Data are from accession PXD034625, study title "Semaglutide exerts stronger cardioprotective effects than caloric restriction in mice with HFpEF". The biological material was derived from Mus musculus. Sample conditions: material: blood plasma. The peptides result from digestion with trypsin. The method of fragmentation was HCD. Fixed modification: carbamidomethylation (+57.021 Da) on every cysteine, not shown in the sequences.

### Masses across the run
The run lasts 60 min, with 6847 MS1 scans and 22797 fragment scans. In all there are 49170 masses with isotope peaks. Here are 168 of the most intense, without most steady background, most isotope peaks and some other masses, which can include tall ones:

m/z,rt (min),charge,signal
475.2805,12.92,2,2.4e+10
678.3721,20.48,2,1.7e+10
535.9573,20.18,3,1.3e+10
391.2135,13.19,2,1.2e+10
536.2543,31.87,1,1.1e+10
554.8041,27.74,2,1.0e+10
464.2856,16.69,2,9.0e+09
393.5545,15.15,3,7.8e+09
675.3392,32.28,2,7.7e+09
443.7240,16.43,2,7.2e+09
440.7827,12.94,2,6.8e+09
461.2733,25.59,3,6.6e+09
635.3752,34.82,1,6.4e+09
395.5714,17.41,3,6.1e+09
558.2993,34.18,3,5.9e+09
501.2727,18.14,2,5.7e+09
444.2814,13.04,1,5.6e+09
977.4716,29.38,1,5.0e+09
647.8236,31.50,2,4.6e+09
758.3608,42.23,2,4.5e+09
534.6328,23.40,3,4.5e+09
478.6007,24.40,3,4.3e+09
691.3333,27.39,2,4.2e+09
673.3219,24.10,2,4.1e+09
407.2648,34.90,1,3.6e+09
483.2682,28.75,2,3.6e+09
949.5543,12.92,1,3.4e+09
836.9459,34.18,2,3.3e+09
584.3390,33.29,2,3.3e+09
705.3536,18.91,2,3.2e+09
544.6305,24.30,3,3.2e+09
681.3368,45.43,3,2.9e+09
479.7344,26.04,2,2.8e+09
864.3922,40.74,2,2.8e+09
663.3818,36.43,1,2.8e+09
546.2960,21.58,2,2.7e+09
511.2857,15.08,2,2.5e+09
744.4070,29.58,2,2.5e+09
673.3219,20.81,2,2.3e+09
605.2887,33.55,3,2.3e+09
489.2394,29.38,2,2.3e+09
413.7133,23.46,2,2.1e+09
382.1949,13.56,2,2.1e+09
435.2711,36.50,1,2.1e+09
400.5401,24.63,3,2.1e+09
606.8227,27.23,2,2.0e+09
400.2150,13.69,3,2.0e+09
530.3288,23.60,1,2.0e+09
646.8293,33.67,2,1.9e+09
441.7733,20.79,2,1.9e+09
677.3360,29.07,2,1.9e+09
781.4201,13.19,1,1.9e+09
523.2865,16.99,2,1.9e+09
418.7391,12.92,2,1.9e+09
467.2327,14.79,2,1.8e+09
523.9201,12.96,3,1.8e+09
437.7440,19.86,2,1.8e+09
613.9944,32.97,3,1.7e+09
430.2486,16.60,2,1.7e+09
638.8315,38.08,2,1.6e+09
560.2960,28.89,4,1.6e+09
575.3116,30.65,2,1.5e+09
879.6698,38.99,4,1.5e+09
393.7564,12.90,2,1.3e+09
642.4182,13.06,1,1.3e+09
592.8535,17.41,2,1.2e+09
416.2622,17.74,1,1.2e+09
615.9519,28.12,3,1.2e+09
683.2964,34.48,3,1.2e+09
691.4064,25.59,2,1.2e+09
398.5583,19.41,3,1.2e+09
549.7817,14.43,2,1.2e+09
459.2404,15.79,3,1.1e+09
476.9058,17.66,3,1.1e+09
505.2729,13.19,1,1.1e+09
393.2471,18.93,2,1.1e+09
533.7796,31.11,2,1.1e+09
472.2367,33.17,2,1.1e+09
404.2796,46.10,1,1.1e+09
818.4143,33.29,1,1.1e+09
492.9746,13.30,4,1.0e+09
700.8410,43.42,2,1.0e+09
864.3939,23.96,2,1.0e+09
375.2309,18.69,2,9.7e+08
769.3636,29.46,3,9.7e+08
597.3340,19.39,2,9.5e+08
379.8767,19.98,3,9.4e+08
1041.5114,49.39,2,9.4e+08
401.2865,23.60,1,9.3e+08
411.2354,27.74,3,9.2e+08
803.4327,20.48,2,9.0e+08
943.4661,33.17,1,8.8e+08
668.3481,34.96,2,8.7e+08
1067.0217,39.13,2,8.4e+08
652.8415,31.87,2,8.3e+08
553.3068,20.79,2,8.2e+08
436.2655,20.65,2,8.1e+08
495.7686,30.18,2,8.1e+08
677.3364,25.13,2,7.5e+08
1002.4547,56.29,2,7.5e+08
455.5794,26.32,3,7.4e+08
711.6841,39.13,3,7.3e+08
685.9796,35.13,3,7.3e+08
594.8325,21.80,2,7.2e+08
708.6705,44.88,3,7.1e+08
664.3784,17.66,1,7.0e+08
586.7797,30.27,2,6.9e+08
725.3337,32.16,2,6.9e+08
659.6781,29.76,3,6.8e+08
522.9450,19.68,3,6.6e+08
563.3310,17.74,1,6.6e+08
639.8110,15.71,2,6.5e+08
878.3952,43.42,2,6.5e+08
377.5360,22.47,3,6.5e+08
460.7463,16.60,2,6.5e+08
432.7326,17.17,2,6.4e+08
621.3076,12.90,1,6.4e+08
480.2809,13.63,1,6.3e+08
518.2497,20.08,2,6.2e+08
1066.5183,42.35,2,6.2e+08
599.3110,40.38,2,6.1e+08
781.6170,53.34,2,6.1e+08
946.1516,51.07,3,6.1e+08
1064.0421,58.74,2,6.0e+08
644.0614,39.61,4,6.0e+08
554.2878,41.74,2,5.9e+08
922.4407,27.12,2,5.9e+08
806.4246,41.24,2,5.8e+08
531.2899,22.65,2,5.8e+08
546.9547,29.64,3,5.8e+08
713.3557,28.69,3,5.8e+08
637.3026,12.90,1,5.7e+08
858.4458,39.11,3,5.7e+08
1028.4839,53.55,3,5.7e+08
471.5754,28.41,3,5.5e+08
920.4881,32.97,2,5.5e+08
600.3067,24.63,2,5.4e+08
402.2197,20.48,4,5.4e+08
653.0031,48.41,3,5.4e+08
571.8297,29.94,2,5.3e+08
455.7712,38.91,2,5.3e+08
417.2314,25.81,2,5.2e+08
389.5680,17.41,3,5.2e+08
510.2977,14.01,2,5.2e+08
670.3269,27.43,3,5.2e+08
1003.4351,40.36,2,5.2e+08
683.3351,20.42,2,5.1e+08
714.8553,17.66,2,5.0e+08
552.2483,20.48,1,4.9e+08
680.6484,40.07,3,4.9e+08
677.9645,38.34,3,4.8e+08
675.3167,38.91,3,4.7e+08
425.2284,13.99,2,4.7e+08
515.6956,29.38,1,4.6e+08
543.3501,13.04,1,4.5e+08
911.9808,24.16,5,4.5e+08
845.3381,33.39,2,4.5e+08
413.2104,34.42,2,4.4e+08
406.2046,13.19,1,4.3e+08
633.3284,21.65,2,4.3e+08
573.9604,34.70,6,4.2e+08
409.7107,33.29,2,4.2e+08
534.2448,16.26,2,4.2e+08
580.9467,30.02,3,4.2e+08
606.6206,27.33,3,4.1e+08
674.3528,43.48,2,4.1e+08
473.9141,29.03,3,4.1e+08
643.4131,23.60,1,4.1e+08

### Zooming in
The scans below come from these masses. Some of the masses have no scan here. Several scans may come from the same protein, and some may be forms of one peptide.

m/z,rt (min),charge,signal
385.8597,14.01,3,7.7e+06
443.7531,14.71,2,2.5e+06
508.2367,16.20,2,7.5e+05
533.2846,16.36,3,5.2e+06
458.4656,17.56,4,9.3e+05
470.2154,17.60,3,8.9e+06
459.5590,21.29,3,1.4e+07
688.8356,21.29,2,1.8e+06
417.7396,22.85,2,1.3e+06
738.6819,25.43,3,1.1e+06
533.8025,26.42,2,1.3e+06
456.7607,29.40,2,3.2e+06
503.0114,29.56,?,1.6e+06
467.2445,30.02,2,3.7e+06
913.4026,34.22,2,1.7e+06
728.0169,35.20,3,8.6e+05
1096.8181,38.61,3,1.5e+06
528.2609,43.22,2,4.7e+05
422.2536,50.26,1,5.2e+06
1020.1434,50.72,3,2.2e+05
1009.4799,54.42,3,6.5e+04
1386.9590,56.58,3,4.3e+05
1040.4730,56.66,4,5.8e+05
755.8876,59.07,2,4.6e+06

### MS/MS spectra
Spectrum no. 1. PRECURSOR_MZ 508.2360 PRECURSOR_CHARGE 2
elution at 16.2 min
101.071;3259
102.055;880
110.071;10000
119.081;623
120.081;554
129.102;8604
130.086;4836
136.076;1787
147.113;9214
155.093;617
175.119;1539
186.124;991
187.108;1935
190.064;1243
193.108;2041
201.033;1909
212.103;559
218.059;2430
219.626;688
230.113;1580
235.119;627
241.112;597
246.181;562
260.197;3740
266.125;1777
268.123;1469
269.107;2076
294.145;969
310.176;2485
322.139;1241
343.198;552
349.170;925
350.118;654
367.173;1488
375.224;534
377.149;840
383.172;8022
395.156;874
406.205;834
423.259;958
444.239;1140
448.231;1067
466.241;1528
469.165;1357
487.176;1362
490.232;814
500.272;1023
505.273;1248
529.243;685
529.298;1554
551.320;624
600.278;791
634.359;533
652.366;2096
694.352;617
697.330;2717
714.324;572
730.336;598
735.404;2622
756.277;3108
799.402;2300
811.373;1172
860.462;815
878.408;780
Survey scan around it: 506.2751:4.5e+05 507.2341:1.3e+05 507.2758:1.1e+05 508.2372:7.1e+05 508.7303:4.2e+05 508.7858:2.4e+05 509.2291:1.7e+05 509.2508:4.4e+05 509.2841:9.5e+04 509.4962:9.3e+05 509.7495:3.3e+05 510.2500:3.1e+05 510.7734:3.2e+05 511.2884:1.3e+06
Interpretation: HMW[+31.9898]PGDIK, probability 0.90
Source protein: Alpha-amylase 1 (Amy1, P00687) (or a close relative)
What each peak is: 147.113 y1 | 260.197 y2 | 375.224 y3 | 529.298 y5 | 878.408 y7 | 269.107 b2 | 487.176 b3 | 756.277 b6 | 129.102 y1-H2O | 130.086 y1-NH3 | 730.336 y6-NH3 | 469.165 b3-H2O | 241.112 a2 | 110.071 immonium H

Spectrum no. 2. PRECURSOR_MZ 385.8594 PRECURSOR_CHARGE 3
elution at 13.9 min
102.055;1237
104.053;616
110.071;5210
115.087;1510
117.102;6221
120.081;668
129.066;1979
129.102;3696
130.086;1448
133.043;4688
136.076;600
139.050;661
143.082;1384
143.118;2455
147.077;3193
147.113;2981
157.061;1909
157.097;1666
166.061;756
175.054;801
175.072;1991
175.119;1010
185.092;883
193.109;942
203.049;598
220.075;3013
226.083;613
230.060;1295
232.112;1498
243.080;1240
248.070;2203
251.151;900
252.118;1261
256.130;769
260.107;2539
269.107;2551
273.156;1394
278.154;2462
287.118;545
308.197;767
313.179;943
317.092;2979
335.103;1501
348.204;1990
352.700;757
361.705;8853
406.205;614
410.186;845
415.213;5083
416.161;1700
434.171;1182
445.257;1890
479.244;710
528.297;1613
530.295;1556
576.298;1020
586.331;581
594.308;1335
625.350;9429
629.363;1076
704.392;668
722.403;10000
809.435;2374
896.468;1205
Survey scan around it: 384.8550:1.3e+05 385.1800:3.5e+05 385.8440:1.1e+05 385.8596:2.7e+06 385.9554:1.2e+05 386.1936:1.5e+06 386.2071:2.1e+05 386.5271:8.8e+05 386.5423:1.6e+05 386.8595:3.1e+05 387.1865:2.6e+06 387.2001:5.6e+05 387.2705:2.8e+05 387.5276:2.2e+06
Interpretation: VCSSPPIHMK, probability 0.99
Source protein: Receptor-type tyrosine-protein phosphatase gamma (Ptprg, Q05909)
What each peak is: 147.113 y1 | 278.154 y2 | 415.213 y3 | 528.297 y4 | 625.350 y5 | 313.179 y5^2 | 722.403 y6 | 361.705 y6^2 | 809.435 y7 | 896.468 y8 | 260.107 b2 | 434.171 b4 | 129.102 y1-H2O | 130.086 y1-NH3 | 416.161 b4-H2O | 232.112 a2 | 147.077 int SS-CO | 157.061 int SS-H2O | 157.097 int SP-CO | 175.072 int SS | 185.092 int SP | 220.075 int CS-CO | 230.060 int CS-H2O | 248.070 int CS | 251.151 int IH | 269.107 int HM | 308.197 int PPI | 317.092 int CSS-H2O | 335.103 int CSS | 348.204 int PIH | 445.257 int PPIH | 479.244 int PIHM | 576.298 int PPIHM | 104.053 immonium M | 110.071 immonium H | 133.043 immonium C(cam)

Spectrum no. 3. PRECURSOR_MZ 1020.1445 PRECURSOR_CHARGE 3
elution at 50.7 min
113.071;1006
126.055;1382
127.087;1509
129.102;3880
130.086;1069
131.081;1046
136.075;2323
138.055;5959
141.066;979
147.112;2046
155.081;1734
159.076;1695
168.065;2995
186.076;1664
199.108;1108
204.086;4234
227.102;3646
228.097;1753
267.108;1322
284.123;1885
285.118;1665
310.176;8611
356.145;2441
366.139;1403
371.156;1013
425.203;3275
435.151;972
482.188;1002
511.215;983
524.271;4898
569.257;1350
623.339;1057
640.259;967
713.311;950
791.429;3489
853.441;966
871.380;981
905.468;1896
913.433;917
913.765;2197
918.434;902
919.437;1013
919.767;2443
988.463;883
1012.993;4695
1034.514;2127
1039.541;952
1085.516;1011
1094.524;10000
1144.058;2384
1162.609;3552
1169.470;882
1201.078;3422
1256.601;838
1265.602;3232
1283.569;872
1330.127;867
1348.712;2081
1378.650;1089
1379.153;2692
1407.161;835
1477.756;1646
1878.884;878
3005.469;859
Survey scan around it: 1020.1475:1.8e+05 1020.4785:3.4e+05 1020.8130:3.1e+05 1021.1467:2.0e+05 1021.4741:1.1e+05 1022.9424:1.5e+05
Interpretation: GTSGPEENVYSEW[+31.9898]LESVKENPAVVDYK, probability 0.85
Source protein: Complement component C6 (C6, E9Q6D8)
What each peak is: 147.112 y1 | 310.176 y2 | 425.203 y3 | 524.271 y4 | 623.339 y5 | 791.429 y7 | 905.468 y8 | 1034.514 y9 | 1162.609 y10 | 1348.712 y12 | 1477.756 y13 | 1012.993 y17^2 | 1094.524 y18^2 | 1144.058 y19^2 | 1201.078 y20^2 | 1265.602 y21^2 | 1330.127 y22^2 | 1378.650 y23^2 | 1407.161 y24^2 | 159.076 b2 | 871.380 b9 | 129.102 y1-H2O | 130.086 y1-NH3 | 1085.516 y18-H2O^2 | 1256.601 y21-H2O^2 | 141.066 b2-H2O | 228.097 b3-H2O | 285.118 b4-H2O | 511.215 b6-H2O | 640.259 b7-H2O | 131.081 a2 | 127.087 int GP-CO | 155.081 int GP | 199.108 int PE-CO | 227.102 int PE | 284.123 int GPE | 356.145 int PEE | 371.156 int SGPE | 435.151 int SEW[+31.9898] | 569.257 int PEENV | 136.075 immonium Y | 1379.153 y23^2+i

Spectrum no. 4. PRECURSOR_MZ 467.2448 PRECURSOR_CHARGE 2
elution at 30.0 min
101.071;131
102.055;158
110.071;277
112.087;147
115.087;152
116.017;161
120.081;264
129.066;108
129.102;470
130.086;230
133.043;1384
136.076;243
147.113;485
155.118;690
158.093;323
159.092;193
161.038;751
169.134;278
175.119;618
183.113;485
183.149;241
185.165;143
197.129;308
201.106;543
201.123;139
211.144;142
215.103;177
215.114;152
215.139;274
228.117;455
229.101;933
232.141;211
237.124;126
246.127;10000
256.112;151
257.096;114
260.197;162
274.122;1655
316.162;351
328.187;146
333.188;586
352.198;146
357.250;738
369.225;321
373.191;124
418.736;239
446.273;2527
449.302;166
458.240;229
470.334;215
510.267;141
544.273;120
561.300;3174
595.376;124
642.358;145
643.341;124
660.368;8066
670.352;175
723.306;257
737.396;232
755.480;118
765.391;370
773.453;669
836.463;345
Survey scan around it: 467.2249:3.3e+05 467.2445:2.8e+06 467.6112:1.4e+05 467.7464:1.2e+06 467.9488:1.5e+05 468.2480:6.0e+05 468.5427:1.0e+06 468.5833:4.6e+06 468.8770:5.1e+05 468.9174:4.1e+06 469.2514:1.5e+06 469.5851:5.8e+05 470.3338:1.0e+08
Interpretation: CIVDLTGR, probability 0.99
Source protein: Protein HEG homolog 1 (Heg1, E9Q7X6)
What each peak is: 175.119 y1 | 232.141 y2 | 333.188 y3 | 446.273 y4 | 561.300 y5 | 660.368 y6 | 773.453 y7 | 274.122 b2 | 373.191 b3 | 158.093 y1-NH3 | 215.114 y2-NH3 | 316.162 y3-NH3 | 544.273 y5-NH3 | 642.358 y6-H2O | 643.341 y6-NH3 | 256.112 b2-H2O | 133.043 a1 | 246.127 a2 | 458.240 p-H2O^2 | 197.129 int LT-H2O | 215.103 int VD | 215.139 int LT | 328.187 int IVD | 112.087 immonium R-NH3

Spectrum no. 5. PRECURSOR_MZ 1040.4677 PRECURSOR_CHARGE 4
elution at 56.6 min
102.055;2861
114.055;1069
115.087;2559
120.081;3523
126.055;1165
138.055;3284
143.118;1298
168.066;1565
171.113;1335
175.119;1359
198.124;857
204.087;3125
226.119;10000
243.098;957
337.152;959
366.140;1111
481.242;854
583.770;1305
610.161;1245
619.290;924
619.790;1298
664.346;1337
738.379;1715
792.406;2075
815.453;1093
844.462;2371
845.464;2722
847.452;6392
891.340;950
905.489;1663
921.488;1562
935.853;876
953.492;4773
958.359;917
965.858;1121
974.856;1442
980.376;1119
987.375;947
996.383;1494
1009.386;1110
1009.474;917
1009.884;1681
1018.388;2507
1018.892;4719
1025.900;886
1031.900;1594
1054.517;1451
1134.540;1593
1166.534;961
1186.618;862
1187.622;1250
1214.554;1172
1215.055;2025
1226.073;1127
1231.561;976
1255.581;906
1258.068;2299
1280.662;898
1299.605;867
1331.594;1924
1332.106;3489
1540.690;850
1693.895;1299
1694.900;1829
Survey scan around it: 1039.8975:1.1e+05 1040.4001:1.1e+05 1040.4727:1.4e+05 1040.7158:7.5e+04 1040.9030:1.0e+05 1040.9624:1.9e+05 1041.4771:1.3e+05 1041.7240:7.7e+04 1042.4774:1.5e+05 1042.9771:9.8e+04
Interpretation: [+42.0106]-AEPQPASSGLTDETAFSCCSDPDPSTKDFLLQQTM[+15.9949]LR, probability 0.90
Source protein: Lactoylglutathione lyase (Glo1, Q9CPU0)
What each peak is: 175.119 y1 | 664.346 y5 | 792.406 y6 | 905.489 y7 | 1280.662 y10 | 1693.895 y14 | 847.452 y14^2 | 953.492 y16^2 | 1054.517 y18^2 | 1134.540 y19^2 | 1214.554 y20^2 | 1258.068 y21^2 | 1331.594 y22^2 | 114.055 b1 | 243.098 b2 | 815.453 y14-CH4SO^2 | 921.488 y16-CH4SO^2 | 1226.073 y21-CH4SO^2 | 1299.605 y22-CH4SO^2 | 481.242 int PQPAS | 102.055 immonium E | 120.081 immonium F | 1215.055 y20^2+i | 1332.106 y22^2+i | 1694.900 y14+i

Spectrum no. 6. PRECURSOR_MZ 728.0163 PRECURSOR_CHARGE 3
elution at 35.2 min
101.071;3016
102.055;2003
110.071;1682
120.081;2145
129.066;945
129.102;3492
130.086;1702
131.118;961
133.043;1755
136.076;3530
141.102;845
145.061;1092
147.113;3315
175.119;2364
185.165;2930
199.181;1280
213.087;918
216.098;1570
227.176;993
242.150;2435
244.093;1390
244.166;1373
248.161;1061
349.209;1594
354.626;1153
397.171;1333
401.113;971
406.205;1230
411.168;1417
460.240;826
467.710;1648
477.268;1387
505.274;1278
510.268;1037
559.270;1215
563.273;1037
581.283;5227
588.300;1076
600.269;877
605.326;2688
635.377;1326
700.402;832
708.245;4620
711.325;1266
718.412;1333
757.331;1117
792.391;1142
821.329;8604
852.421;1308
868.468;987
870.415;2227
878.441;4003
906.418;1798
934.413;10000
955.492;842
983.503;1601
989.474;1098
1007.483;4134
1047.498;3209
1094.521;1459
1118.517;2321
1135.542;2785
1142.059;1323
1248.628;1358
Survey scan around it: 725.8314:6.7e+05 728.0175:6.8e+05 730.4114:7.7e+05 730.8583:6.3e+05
Interpretation: M[+15.9949]RDCELLLQECIQQTTK, probability 0.99
Source protein: SEC14-like protein 2 (Sec14l2, Q99J08)
What each peak is: 147.113 y1 | 248.161 y2 | 349.209 y3 | 477.268 y4 | 605.326 y5 | 718.412 y6 | 878.441 y7 | 1007.483 y8 | 1135.542 y9 | 1248.628 y10 | 708.245 b5 | 354.626 b5^2 | 821.329 b6 | 411.168 b6^2 | 934.413 b7 | 467.710 b7^2 | 1047.498 b8 | 129.102 y1-H2O | 130.086 y1-NH3 | 460.240 y4-NH3 | 588.300 y5-NH3 | 700.402 y6-H2O | 989.474 y8-H2O | 1118.517 y9-NH3 | 559.270 y9-H2O^2 | 757.331 b6-CH4SO | 870.415 b7-CH4SO | 983.503 b8-CH4SO | 906.418 a7 | 199.181 int LL-CO | 227.176 int LL | 242.150 int LQ | 101.071 immonium Q | 102.055 immonium E | 133.043 immonium C(cam)

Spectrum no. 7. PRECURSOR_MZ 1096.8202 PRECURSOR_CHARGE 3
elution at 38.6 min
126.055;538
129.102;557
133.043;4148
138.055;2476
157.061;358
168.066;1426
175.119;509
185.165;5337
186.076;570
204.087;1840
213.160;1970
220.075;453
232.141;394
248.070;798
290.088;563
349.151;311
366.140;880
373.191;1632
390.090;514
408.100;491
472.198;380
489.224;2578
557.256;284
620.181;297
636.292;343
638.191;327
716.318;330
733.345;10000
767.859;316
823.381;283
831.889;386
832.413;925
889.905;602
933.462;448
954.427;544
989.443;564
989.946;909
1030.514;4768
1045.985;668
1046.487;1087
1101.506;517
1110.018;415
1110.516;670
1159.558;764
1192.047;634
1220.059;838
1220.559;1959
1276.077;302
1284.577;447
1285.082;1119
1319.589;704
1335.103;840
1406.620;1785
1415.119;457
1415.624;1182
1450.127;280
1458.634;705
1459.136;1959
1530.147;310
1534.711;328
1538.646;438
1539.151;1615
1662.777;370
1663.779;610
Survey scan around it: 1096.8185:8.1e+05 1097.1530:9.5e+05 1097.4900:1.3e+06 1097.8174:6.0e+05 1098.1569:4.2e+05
Interpretation: VICSCTEGYQLAEDQKSCEPTVPFPCGR, probability 0.99
Source protein: Coagulation factor IX (F9, P16294)
What each peak is: 175.119 y1 | 232.141 y2 | 489.224 y4 | 636.292 y5 | 733.345 y6 | 832.413 y7 | 933.462 y8 | 1030.514 y9 | 1159.558 y10 | 1319.589 y11 | 1406.620 y12 | 1534.711 y13 | 767.859 y13^2 | 1662.777 y14 | 831.889 y14^2 | 989.443 y17^2 | 1045.985 y18^2 | 1110.018 y19^2 | 1220.059 y21^2 | 1284.577 y22^2 | 1335.103 y23^2 | 1415.119 y24^2 | 1458.634 y25^2 | 1538.646 y26^2 | 213.160 b2 | 373.191 b3 | 472.198 y4-NH3 | 716.318 y6-NH3 | 823.381 y14-NH3^2 | 1101.506 y19-NH3^2 | 1450.127 y25-NH3^2 | 1530.147 y26-NH3^2 | 185.165 a2 | 220.075 int CS-CO | 248.070 int CS | 349.151 int GYQ | 390.090 int CSC-H2O | 408.100 int CSC | 133.043 immonium C(cam) | 989.946 y17^2+i | 1046.487 y18^2+i | 1110.516 y19^2+i | 1220.559 y21^2+i | 1285.082 y22^2+i | 1415.624 y24^2+i | 1459.136 y25^2+i | 1663.779 y14+i

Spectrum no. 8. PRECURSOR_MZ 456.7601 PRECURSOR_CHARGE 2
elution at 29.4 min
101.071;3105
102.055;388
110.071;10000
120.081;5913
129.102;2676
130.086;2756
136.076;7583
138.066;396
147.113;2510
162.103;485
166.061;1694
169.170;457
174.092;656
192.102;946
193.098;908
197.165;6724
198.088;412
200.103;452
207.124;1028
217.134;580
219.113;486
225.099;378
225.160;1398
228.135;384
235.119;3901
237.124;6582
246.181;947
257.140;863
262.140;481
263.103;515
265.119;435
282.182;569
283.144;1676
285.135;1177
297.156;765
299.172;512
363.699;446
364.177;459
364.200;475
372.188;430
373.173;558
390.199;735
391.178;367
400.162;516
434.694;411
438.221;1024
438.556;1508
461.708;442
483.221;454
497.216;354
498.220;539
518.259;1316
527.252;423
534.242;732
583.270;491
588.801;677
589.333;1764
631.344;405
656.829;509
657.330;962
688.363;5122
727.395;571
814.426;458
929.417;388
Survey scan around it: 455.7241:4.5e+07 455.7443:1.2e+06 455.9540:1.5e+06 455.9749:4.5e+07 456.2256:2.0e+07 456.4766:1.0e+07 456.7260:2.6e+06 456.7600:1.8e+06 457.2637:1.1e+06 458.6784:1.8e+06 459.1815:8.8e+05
Interpretation: [+26.0157]-VVGLGAQDK, probability 0.85
Source protein: Ficolin-1 (Fcn1, O70165)
What each peak is: 147.113 y1 | 262.140 y2 | 390.199 y3 | 518.259 y5 | 631.344 y6 | 688.363 y7 | 225.160 b2 | 282.182 b3 | 129.102 y1-H2O | 130.086 y1-NH3 | 372.188 y3-H2O | 373.173 y3-NH3 | 197.165 a2 | 228.135 int GLG | 299.172 int GLGA | 101.071 immonium Q

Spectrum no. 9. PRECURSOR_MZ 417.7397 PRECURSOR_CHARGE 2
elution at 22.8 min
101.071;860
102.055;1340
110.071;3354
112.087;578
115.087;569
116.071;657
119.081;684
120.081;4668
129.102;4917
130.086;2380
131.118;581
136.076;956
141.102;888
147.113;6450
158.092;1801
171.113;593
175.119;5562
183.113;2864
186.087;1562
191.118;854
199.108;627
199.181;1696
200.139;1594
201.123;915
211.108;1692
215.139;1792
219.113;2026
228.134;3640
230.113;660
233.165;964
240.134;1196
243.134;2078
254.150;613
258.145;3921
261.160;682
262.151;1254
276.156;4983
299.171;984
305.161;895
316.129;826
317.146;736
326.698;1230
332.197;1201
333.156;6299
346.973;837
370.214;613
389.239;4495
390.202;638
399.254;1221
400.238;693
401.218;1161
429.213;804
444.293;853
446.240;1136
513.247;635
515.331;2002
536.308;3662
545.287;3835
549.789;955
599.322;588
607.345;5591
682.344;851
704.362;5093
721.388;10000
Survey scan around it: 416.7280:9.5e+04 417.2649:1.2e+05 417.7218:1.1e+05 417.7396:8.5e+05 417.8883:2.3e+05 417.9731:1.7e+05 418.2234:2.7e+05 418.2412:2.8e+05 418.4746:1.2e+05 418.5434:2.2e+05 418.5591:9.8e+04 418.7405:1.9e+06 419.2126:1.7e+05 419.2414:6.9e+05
Interpretation: INAFIEK, probability 0.50 / LNAFLEK, probability 0.50
Source protein: Alpha-1,6-mannosylglycoprotein 6-beta-N-acetylglucosaminyltransferase A (Mgat5, Q8R4G6) (or a close relative)
What each peak is, taking the likeliest candidate: 147.113 y1 | 276.156 y2 | 389.239 y3 | 536.308 y4 | 607.345 y5 | 721.388 y6 | 228.134 b2 | 299.171 b3 | 446.240 b4 | 129.102 y1-H2O | 130.086 y1-NH3 | 258.145 y2-H2O | 704.362 y6-NH3 | 211.108 b2-NH3 | 429.213 b4-NH3 | 200.139 a2 | 158.092 int NA-CO | 186.087 int NA | 191.118 int AF-CO | 215.139 int IE-CO | 219.113 int AF | 233.165 int FI-CO | 243.134 int IE | 261.160 int FI | 332.197 int AFI | 333.156 int NAF | 390.202 int FIE | 102.055 immonium E | 120.081 immonium F

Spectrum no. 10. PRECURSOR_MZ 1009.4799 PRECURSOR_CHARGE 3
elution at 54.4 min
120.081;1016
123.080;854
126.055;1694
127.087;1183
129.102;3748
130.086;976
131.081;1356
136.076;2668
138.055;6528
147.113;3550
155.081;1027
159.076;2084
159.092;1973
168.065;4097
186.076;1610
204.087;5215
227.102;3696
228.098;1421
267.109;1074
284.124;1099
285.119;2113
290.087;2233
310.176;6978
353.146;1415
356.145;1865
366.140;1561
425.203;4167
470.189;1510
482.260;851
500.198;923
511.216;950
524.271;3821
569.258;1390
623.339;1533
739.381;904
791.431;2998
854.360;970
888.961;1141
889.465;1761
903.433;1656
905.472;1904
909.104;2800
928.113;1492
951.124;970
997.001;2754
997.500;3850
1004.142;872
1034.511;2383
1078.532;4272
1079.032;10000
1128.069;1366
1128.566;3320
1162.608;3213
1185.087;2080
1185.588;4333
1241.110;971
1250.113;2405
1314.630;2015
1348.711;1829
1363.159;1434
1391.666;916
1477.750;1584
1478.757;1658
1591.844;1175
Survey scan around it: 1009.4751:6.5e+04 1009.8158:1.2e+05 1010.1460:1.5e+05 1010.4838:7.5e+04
Relative to scan 3, the neutral mass is about 31.99 Da lighter. Shared peaks include that scan's y4, y5, y7, y8, y9, y10, y12 and y13. Shifted by that mass, divided by the ion's charge: scan 3's y17^2 to 997.001, y18^2 to 1078.532, y19^2 to 1128.069, y20^2 to 1185.087.
Interpretation: GTSGPEENVYSEWLESVKENPAVVDYK, probability 0.99
Source protein: Complement component C6 (C6, E9Q6D8)
What each peak is: 147.113 y1 | 310.176 y2 | 425.203 y3 | 524.271 y4 | 623.339 y5 | 791.431 y7 | 905.472 y8 | 1034.511 y9 | 1162.608 y10 | 1348.711 y12 | 1477.750 y13 | 739.381 y13^2 | 888.961 y15^2 | 997.001 y17^2 | 1078.532 y18^2 | 1128.069 y19^2 | 1185.087 y20^2 | 159.076 b2 | 129.102 y1-H2O | 130.086 y1-NH3 | 228.098 b3-H2O | 285.119 b4-H2O | 511.216 b6-H2O | 854.360 b9-NH3 | 131.081 a2 | 127.087 int GP-CO | 155.081 int GP | 227.102 int PE | 284.124 int GPE | 356.145 int PEE | 470.189 int PEEN | 482.260 int PAVVD | 569.258 int PEENV | 136.076 immonium Y | 159.092 immonium W | 889.465 y15^2+i | 997.500 y17^2+i | 1079.032 y18^2+i | 1128.566 y19^2+i | 1185.588 y20^2+i | 1478.757 y13+i

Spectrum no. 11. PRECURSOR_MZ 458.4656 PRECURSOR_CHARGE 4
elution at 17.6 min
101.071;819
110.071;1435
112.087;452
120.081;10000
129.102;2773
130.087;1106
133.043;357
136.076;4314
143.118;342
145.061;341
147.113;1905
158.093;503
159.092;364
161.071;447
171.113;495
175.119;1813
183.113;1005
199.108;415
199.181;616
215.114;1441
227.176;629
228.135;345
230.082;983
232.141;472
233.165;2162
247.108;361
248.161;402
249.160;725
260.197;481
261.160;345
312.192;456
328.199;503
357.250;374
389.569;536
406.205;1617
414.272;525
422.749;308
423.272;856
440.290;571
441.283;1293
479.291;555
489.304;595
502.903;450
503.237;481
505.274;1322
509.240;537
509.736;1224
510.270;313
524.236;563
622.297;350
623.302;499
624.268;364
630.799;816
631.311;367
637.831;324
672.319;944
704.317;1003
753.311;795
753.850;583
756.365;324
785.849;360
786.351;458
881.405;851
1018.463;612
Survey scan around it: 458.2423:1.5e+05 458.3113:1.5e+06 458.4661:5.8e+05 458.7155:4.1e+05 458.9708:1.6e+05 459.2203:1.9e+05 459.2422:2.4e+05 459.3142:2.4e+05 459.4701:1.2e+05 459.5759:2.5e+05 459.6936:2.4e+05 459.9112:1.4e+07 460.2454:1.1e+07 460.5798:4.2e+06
Interpretation: FLYM[+15.9949]EIHKEDTCTK, probability 0.99
Source protein: Complement component C6 (C6, E9Q6D8)
What each peak is: 147.113 y1 | 248.161 y2 | 509.240 y4 | 624.268 y5 | 753.311 y6 | 881.405 y7 | 1018.463 y8 | 509.736 y8^2 | 630.799 y10^2 | 704.317 y11^2 | 785.849 y12^2 | 524.236 y12^3 | 261.160 b2 | 129.102 y1-H2O | 130.087 y1-NH3 | 672.319 y11-CH4SO^2 | 753.850 y12-CH4SO^2 | 233.165 a2 | 110.071 immonium H | 120.081 immonium F | 133.043 immonium C(cam) | 136.076 immonium Y | 786.351 y12^2+i

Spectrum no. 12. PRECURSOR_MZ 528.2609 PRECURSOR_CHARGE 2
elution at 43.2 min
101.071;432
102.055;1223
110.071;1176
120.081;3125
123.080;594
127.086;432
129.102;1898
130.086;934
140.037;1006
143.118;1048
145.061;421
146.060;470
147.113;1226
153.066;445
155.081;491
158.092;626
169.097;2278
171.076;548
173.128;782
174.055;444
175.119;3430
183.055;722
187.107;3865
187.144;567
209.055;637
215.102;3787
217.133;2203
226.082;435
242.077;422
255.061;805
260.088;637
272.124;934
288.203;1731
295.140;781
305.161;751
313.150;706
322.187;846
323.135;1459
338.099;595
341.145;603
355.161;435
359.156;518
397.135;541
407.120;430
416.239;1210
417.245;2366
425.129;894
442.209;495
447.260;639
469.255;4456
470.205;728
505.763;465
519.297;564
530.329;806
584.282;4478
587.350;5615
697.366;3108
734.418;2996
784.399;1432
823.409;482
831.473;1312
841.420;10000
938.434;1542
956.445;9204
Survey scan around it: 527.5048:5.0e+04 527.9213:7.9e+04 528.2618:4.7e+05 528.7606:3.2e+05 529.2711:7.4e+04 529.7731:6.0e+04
Interpretation: VDGSIDFFR, probability 0.99
Source protein: Ficolin-1 (Fcn1, O70165)
What each peak is: 175.119 y1 | 322.187 y2 | 469.255 y3 | 584.282 y4 | 697.366 y5 | 784.399 y6 | 841.420 y7 | 956.445 y8 | 215.102 b2 | 272.124 b3 | 359.156 b4 | 158.092 y1-NH3 | 305.161 y2-NH3 | 823.409 y7-H2O | 938.434 y8-H2O | 341.145 b4-H2O | 187.107 a2 | 145.061 int GS | 242.077 int DGS-H2O | 260.088 int DGS | 120.081 immonium F

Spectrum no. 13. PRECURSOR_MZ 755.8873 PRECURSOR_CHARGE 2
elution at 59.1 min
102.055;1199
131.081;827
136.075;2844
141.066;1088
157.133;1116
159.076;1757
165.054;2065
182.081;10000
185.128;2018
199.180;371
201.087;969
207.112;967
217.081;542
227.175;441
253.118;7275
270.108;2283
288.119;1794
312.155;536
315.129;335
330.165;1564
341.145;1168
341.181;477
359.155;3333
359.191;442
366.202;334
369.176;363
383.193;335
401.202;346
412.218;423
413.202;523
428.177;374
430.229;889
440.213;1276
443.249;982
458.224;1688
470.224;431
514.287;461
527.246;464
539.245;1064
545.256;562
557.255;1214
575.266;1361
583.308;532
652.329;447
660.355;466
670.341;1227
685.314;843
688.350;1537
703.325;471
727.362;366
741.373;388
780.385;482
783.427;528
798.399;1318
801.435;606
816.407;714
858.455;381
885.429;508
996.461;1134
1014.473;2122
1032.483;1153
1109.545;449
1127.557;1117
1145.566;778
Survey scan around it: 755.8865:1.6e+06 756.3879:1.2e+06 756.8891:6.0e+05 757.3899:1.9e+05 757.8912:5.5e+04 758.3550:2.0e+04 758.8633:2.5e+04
Interpretation: GTEAVSGTLSEIIAY, probability 0.99
Source protein: Protein Z-dependent protease inhibitor (Serpina10, Q8R121)
What each peak is: 182.081 y1 | 253.118 y2 | 366.202 y3 | 159.076 b2 | 288.119 b3 | 359.155 b4 | 458.224 b5 | 545.256 b6 | 703.325 b8 | 816.407 b9 | 1032.483 b11 | 1145.566 b12 | 141.066 b2-H2O | 270.108 b3-H2O | 341.145 b4-H2O | 440.213 b5-H2O | 527.246 b6-H2O | 685.314 b8-H2O | 798.399 b9-H2O | 885.429 b10-H2O | 1014.473 b11-H2O | 1127.557 b12-H2O | 131.081 a2 | 430.229 a5 | 157.133 int IA-CO | 185.128 int IA | 199.180 int II-CO | 201.087 int EA | 217.081 int SE | 227.175 int II | 312.155 int LSE-H2O | 330.165 int LSE | 359.191 int SGTL | 401.202 int TEAV | 443.249 int LSEI | 102.055 immonium E | 136.075 immonium Y

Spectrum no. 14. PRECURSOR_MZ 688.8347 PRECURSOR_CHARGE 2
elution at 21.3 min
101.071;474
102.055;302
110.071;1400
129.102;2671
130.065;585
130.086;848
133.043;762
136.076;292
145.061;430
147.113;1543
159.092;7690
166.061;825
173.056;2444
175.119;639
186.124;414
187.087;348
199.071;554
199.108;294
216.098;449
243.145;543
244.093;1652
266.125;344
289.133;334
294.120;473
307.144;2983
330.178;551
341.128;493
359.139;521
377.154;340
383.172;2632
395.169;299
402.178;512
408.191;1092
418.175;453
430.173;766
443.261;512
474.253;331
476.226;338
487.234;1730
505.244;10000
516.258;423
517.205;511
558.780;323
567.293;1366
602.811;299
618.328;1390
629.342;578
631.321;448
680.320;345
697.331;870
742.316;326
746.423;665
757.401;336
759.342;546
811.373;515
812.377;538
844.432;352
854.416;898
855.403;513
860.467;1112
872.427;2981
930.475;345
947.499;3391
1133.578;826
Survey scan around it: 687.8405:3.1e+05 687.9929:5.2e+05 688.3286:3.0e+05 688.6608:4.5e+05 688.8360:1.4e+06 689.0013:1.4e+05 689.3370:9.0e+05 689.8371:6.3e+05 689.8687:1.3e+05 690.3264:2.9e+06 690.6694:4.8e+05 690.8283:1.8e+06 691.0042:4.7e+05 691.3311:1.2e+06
Interpretation: DGAWSNKIPTCK, probability 0.99
Source protein: Mannan-binding lectin serine protease 1 (Masp1, P98064)
What each peak is: 147.113 y1 | 307.144 y2 | 408.191 y3 | 505.244 y4 | 618.328 y5 | 746.423 y6 | 860.467 y7 | 947.499 y8 | 474.253 y8^2 | 1133.578 y9 | 567.293 y9^2 | 602.811 y10^2 | 631.321 y11^2 | 173.056 b2 | 244.093 b3 | 430.173 b4 | 517.205 b5 | 759.342 b7 | 872.427 b8 | 129.102 y1-H2O | 130.086 y1-NH3 | 289.133 y2-H2O | 487.234 y4-H2O | 930.475 y8-NH3 | 558.780 y9-NH3^2 | 742.316 b7-NH3 | 854.416 b8-H2O | 855.403 b8-NH3 | 145.061 a2 | 216.098 a3 | 402.178 a4 | 844.432 a8 | 680.320 p-NH3^2 | 199.108 int PT | 243.145 int NK | 330.178 int SNK | 341.128 int PTC-H2O | 359.139 int PTC | 443.261 int SNKI | 516.258 int WSNK | 133.043 immonium C(cam) | 159.092 immonium W

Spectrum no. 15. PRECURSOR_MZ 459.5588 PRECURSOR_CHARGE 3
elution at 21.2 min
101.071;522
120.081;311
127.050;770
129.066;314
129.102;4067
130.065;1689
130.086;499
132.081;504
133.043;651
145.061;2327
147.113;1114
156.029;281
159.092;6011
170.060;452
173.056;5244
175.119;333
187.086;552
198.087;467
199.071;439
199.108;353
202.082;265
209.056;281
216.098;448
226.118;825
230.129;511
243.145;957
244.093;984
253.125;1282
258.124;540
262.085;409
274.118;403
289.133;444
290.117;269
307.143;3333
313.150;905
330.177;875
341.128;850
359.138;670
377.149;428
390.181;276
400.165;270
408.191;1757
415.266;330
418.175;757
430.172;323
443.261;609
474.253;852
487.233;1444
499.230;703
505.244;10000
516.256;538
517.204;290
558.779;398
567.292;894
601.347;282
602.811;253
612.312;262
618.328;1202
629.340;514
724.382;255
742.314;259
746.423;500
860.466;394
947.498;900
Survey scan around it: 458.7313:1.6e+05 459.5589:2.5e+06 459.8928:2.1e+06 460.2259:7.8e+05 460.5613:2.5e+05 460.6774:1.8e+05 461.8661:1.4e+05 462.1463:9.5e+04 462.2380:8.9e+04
The same neutral mass as scan 14, at another charge and at about the same time. Shared peaks include that scan's y4, y5, y6, y7, y8, y8^2, y9^2 and y10^2.
Interpretation: DGAWSNKIPTCK, probability 0.99
Source protein: Mannan-binding lectin serine protease 1 (Masp1, P98064)
What each peak is: 147.113 y1 | 307.143 y2 | 408.191 y3 | 505.244 y4 | 253.125 y4^2 | 618.328 y5 | 746.423 y6 | 860.466 y7 | 947.498 y8 | 474.253 y8^2 | 567.292 y9^2 | 602.811 y10^2 | 173.056 b2 | 244.093 b3 | 430.172 b4 | 517.204 b5 | 129.102 y1-H2O | 130.086 y1-NH3 | 289.133 y2-H2O | 290.117 y2-NH3 | 390.181 y3-H2O | 487.233 y4-H2O | 558.779 y9-NH3^2 | 742.314 b7-NH3 | 145.061 a2 | 216.098 a3 | 101.071 int GA-CO | 129.066 int GA | 199.108 int PT | 202.082 int SN | 230.129 int AW-CO | 243.145 int NK | 258.124 int AW | 262.085 int TC | 274.118 int WS | 330.177 int SNK | 341.128 int PTC-H2O | 359.138 int PTC | 443.261 int SNKI | 516.256 int WSNK | 133.043 immonium C(cam) | 159.092 immonium W

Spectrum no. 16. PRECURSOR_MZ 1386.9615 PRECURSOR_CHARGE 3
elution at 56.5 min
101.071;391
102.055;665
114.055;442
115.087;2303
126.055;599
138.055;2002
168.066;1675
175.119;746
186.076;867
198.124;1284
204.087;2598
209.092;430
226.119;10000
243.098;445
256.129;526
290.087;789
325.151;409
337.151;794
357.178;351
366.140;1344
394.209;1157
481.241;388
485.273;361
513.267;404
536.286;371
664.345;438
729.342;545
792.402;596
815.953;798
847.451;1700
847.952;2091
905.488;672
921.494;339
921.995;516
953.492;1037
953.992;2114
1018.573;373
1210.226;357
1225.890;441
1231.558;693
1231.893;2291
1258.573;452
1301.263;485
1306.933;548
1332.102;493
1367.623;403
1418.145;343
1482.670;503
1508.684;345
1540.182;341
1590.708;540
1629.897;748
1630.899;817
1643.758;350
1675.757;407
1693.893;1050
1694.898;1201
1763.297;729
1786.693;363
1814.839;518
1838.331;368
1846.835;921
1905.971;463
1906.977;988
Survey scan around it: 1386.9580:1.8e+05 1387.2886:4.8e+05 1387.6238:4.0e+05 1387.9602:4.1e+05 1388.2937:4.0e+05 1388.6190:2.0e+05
Same neutral mass as scan 5, at another charge and at about the same time. The peaks in common include scan 5's b2, y1, y5, y6, y7, y14, y14^2 and y16^2.
Interpretation: [+42.0106]-AEPQPASSGLTDETAFSCCSDPDPSTKDFLLQQTM[+15.9949]LR, probability 0.90
Source protein: Lactoylglutathione lyase (Glo1, Q9CPU0)
What each peak is: 175.119 y1 | 536.286 y4 | 664.345 y5 | 792.402 y6 | 905.488 y7 | 1018.573 y8 | 1693.893 y14 | 847.451 y14^2 | 1905.971 y16 | 953.492 y16^2 | 114.055 b1 | 243.098 b2 | 1629.897 y14-CH4SO | 921.494 y16-CH4SO^2 | 101.071 immonium Q | 102.055 immonium E | 847.952 y14^2+i | 921.995 y16-CH4SO^2+i | 953.992 y16^2+i | 1630.899 y14-CH4SO+i | 1694.898 y14+i | 1906.977 y16+i

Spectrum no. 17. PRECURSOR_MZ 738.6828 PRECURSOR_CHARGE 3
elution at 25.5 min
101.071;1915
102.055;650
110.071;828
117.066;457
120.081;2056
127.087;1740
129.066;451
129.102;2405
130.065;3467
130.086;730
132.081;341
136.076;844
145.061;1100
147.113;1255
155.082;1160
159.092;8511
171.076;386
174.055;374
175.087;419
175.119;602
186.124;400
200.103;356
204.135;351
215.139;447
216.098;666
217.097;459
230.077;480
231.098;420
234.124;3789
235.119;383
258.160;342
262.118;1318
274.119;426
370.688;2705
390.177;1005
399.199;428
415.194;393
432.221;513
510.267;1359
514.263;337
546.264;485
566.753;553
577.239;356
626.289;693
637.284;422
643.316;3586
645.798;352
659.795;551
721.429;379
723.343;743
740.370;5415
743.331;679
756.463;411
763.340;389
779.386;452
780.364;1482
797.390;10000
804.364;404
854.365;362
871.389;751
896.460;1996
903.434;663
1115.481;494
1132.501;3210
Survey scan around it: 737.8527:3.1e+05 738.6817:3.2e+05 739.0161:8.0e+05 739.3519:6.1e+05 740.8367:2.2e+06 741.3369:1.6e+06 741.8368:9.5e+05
Interpretation: NFQNGKDVNDWVGPPNNNGK, probability 0.99
Source protein: Alpha-amylase 1 (Amy1, P00687)
What each peak is: 147.113 y1 | 204.135 y2 | 432.221 y4 | 546.264 y5 | 643.316 y6 | 740.370 y7 | 370.688 y7^2 | 797.390 y8 | 399.199 y8^2 | 896.460 y9 | 262.118 b2 | 390.177 b3 | 804.364 b7 | 903.434 b8 | 1132.501 b10 | 566.753 b10^2 | 659.795 b11^2 | 129.102 y1-H2O | 130.086 y1-NH3 | 186.124 y2-H2O | 415.194 y4-NH3 | 626.289 y6-NH3 | 723.343 y7-NH3 | 780.364 y8-NH3 | 1115.481 b10-NH3 | 234.124 a2 | 127.087 int GP-CO | 155.082 int GP | 230.077 int ND | 101.071 immonium Q | 120.081 immonium F | 159.092 immonium W

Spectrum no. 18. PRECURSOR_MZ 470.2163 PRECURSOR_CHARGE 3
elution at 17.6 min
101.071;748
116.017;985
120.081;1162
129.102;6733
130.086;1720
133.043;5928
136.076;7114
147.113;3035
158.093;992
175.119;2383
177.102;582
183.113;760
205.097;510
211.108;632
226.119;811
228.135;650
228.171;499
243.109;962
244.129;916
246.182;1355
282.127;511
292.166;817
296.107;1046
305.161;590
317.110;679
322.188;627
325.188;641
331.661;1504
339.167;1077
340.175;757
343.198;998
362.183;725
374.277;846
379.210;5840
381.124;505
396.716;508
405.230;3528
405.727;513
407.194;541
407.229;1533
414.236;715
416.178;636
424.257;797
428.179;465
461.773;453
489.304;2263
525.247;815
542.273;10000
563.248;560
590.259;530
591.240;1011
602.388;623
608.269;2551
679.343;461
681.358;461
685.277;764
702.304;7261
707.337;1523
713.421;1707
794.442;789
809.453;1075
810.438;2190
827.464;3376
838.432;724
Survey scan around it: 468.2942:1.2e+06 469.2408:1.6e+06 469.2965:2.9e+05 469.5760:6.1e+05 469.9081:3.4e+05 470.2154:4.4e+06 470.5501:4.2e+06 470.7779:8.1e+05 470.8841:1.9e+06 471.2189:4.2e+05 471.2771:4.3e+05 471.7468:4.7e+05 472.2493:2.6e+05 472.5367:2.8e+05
Interpretation: YKDSNVCYGFR, probability 0.98
Source protein: Alpha-2-macroglobulin-P (A2m, Q6GQT1)
What each peak is: 175.119 y1 | 322.188 y2 | 379.210 y3 | 542.273 y4 | 702.304 y5 | 292.166 b2 | 407.194 b3 | 608.269 b5 | 707.337 b6 | 158.093 y1-NH3 | 305.161 y2-NH3 | 362.183 y3-NH3 | 525.247 y4-NH3 | 685.277 y5-NH3 | 590.259 b5-H2O | 591.240 b5-NH3 | 679.343 a6 | 177.102 int GF-CO | 205.097 int GF | 244.129 int KD | 317.110 int DSN | 381.124 int CYG | 416.178 int DSNV | 120.081 immonium F | 133.043 immonium C(cam) | 136.076 immonium Y

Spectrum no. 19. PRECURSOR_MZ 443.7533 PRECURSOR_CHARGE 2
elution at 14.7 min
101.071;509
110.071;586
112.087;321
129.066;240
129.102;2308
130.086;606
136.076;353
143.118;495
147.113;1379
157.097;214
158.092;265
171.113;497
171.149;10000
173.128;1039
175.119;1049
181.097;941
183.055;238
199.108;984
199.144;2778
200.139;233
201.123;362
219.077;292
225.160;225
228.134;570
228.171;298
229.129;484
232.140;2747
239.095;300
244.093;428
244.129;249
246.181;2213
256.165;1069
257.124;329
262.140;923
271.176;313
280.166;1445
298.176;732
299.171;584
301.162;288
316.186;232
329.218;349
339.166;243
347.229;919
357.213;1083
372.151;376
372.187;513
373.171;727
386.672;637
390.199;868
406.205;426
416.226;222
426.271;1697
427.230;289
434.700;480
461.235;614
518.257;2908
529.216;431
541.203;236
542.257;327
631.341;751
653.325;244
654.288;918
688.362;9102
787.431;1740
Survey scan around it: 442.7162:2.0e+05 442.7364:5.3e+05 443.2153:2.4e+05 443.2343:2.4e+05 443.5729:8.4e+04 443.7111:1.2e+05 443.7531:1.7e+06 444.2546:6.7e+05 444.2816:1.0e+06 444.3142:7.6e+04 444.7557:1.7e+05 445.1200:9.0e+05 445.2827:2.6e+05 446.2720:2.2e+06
Compared with scan 8, the neutral mass is about 26.01 Da lighter. Shared peaks include that scan's y1, y2, y3, y5, y6 and y7. Shifted by that mass: scan 8's b2 to 199.144, b3 to 256.165.
Interpretation: VVGLGAQDK, probability 0.99
Source protein: Ficolin-1 (Fcn1, O70165)
What each peak is: 147.113 y1 | 262.140 y2 | 390.199 y3 | 461.235 y4 | 518.257 y5 | 631.341 y6 | 688.362 y7 | 787.431 y8 | 199.144 b2 | 256.165 b3 | 426.271 b5 | 129.102 y1-H2O | 130.086 y1-NH3 | 244.129 y2-H2O | 372.187 y3-H2O | 373.171 y3-NH3 | 171.149 a2 | 228.171 a3 | 129.066 int GA | 143.118 int GL-CO | 157.097 int VG | 171.113 int GL | 228.134 int GLG | 244.093 int QD | 257.124 int GAQ | 299.171 int GLGA | 372.151 int GAQD | 101.071 immonium Q

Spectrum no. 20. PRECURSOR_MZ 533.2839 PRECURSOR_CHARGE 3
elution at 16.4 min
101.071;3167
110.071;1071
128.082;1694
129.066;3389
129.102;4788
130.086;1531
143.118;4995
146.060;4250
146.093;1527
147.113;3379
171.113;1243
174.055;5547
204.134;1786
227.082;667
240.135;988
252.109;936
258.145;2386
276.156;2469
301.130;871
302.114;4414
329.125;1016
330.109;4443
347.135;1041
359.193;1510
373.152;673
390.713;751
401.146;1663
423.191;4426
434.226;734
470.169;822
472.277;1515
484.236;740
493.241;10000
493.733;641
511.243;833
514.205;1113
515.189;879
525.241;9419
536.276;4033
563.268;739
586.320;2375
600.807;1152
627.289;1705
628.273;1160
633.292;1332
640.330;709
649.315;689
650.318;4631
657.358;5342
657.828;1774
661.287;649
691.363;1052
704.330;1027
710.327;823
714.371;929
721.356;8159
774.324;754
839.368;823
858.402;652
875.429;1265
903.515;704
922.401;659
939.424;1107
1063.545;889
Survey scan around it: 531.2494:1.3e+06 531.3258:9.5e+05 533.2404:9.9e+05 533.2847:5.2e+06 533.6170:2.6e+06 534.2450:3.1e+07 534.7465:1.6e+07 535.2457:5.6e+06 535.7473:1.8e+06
Interpretation: GLINHCIVKETEGK, probability 0.99
Source protein: Protein Z-dependent protease inhibitor (Serpina10, Q8R121)
What each peak is: 147.113 y1 | 204.134 y2 | 434.226 y4 | 563.268 y5 | 691.363 y6 | 903.515 y8 | 1063.545 y9 | 600.807 y10^2 | 657.828 y11^2 | 714.371 y12^2 | 171.113 b2 | 129.102 y1-H2O | 130.086 y1-NH3 | 649.315 y11-NH3^2 | 143.118 a2 | 110.071 immonium H

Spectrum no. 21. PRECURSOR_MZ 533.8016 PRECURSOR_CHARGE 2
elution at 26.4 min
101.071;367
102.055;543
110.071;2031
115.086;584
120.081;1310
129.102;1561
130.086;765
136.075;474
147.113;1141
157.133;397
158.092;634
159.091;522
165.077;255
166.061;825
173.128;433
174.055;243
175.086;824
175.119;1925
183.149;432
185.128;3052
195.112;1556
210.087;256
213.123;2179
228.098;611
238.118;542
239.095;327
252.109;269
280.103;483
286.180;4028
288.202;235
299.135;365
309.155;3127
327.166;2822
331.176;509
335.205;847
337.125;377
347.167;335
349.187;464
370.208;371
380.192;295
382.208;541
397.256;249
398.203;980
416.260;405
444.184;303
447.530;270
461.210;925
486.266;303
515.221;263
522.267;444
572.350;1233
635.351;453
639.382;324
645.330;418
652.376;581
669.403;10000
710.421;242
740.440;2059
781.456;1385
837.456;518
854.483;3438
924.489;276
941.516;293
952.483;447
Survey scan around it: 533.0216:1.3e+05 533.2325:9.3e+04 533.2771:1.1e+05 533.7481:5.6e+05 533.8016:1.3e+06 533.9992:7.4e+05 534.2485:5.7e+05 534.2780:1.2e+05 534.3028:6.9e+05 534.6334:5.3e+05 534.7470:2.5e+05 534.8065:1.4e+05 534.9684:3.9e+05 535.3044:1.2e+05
Interpretation: [+26.0157]-VSNAPGVQIR, probability 0.85
Source protein: Phosphatidylcholine-sterol acyltransferase (Lcat, P16301)
What each peak is: 175.119 y1 | 288.202 y2 | 416.260 y3 | 572.350 y5 | 669.403 y6 | 335.205 y6^2 | 740.440 y7 | 854.483 y8 | 941.516 y9 | 213.123 b2 | 327.166 b3 | 398.203 b4 | 158.092 y1-NH3 | 652.376 y6-NH3 | 837.456 y8-NH3 | 924.489 y9-NH3 | 195.112 b2-H2O | 309.155 b3-H2O | 380.192 b4-H2O | 185.128 a2 | 370.208 a4 | 382.208 int PGVQ | 101.071 immonium Q

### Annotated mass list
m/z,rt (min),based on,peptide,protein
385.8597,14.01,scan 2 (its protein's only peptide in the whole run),VCSSPPIHMK,Ptprg (rests on one peptide)
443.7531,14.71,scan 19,VVGLGAQDK,Fcn1
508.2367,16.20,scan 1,HMW[+31.9898]PGDIK,Amy1 (or a close relative)
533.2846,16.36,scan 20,GLINHCIVKETEGK,Serpina10
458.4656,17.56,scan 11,FLYM[+15.9949]EIHKEDTCTK,C6
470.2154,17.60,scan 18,YKDSNVCYGFR,A2m
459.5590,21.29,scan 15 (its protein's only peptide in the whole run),DGAWSNKIPTCK,Masp1 (rests on one peptide)
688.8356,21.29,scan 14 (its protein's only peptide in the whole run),DGAWSNKIPTCK,Masp1 (rests on one peptide)
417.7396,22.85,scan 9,INAFIEK (I or L uncertain),Mgat5 (or a close relative)
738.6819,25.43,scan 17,NFQNGKDVNDWVGPPNNNGK,Amy1
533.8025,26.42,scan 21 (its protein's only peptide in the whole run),[+26.0157]-VSNAPGVQIR,Lcat (rests on one peptide)
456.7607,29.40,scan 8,[+26.0157]-VVGLGAQDK,Fcn1
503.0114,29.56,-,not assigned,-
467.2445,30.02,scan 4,CIVDLTGR,Heg1
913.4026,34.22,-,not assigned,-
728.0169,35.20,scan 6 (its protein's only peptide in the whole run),M[+15.9949]RDCELLLQECIQQTTK,Sec14l2 (rests on one peptide)
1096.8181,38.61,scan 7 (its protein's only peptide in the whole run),VICSCTEGYQLAEDQKSCEPTVPFPCGR,F9 (rests on one peptide)
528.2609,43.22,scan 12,VDGSIDFFR,Fcn1
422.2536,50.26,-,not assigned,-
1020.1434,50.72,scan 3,GTSGPEENVYSEW[+31.9898]LESVKENPAVVDYK,C6
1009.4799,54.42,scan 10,GTSGPEENVYSEWLESVKENPAVVDYK,C6
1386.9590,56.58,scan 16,[+42.0106]-AEPQPASSGLTDETAFSCCSDPDPSTKDFLLQQTM[+15.9949]LR,Glo1
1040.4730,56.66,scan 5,[+42.0106]-AEPQPASSGLTDETAFSCCSDPDPSTKDFLLQQTM[+15.9949]LR,Glo1
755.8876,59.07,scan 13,GTEAVSGTLSEIIAY,Serpina10

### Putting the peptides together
- Scans 1 and 17: 2 peptides of Alpha-amylase 1 (Amy1, P00687). These scans cover residues 216-223 and 362-381 of its 511 residues. 1 of the peptides could also come from a close relative.
- Scans 3, 10 and 11: 2 peptides of Complement component C6 (C6, E9Q6D8). These scans cover residues 409-422 and 460-486 of its 934 residues.
- Scans 8, 12 and 19: 2 peptides of Ficolin-1 (Fcn1, O70165). These scans cover residues 33-41 and 170-178 of its 334 residues.
- Scans 13 and 20: 2 peptides of Protein Z-dependent protease inhibitor (Serpina10, Q8R121). These scans cover residues 207-220 and 398-412 of its 448 residues.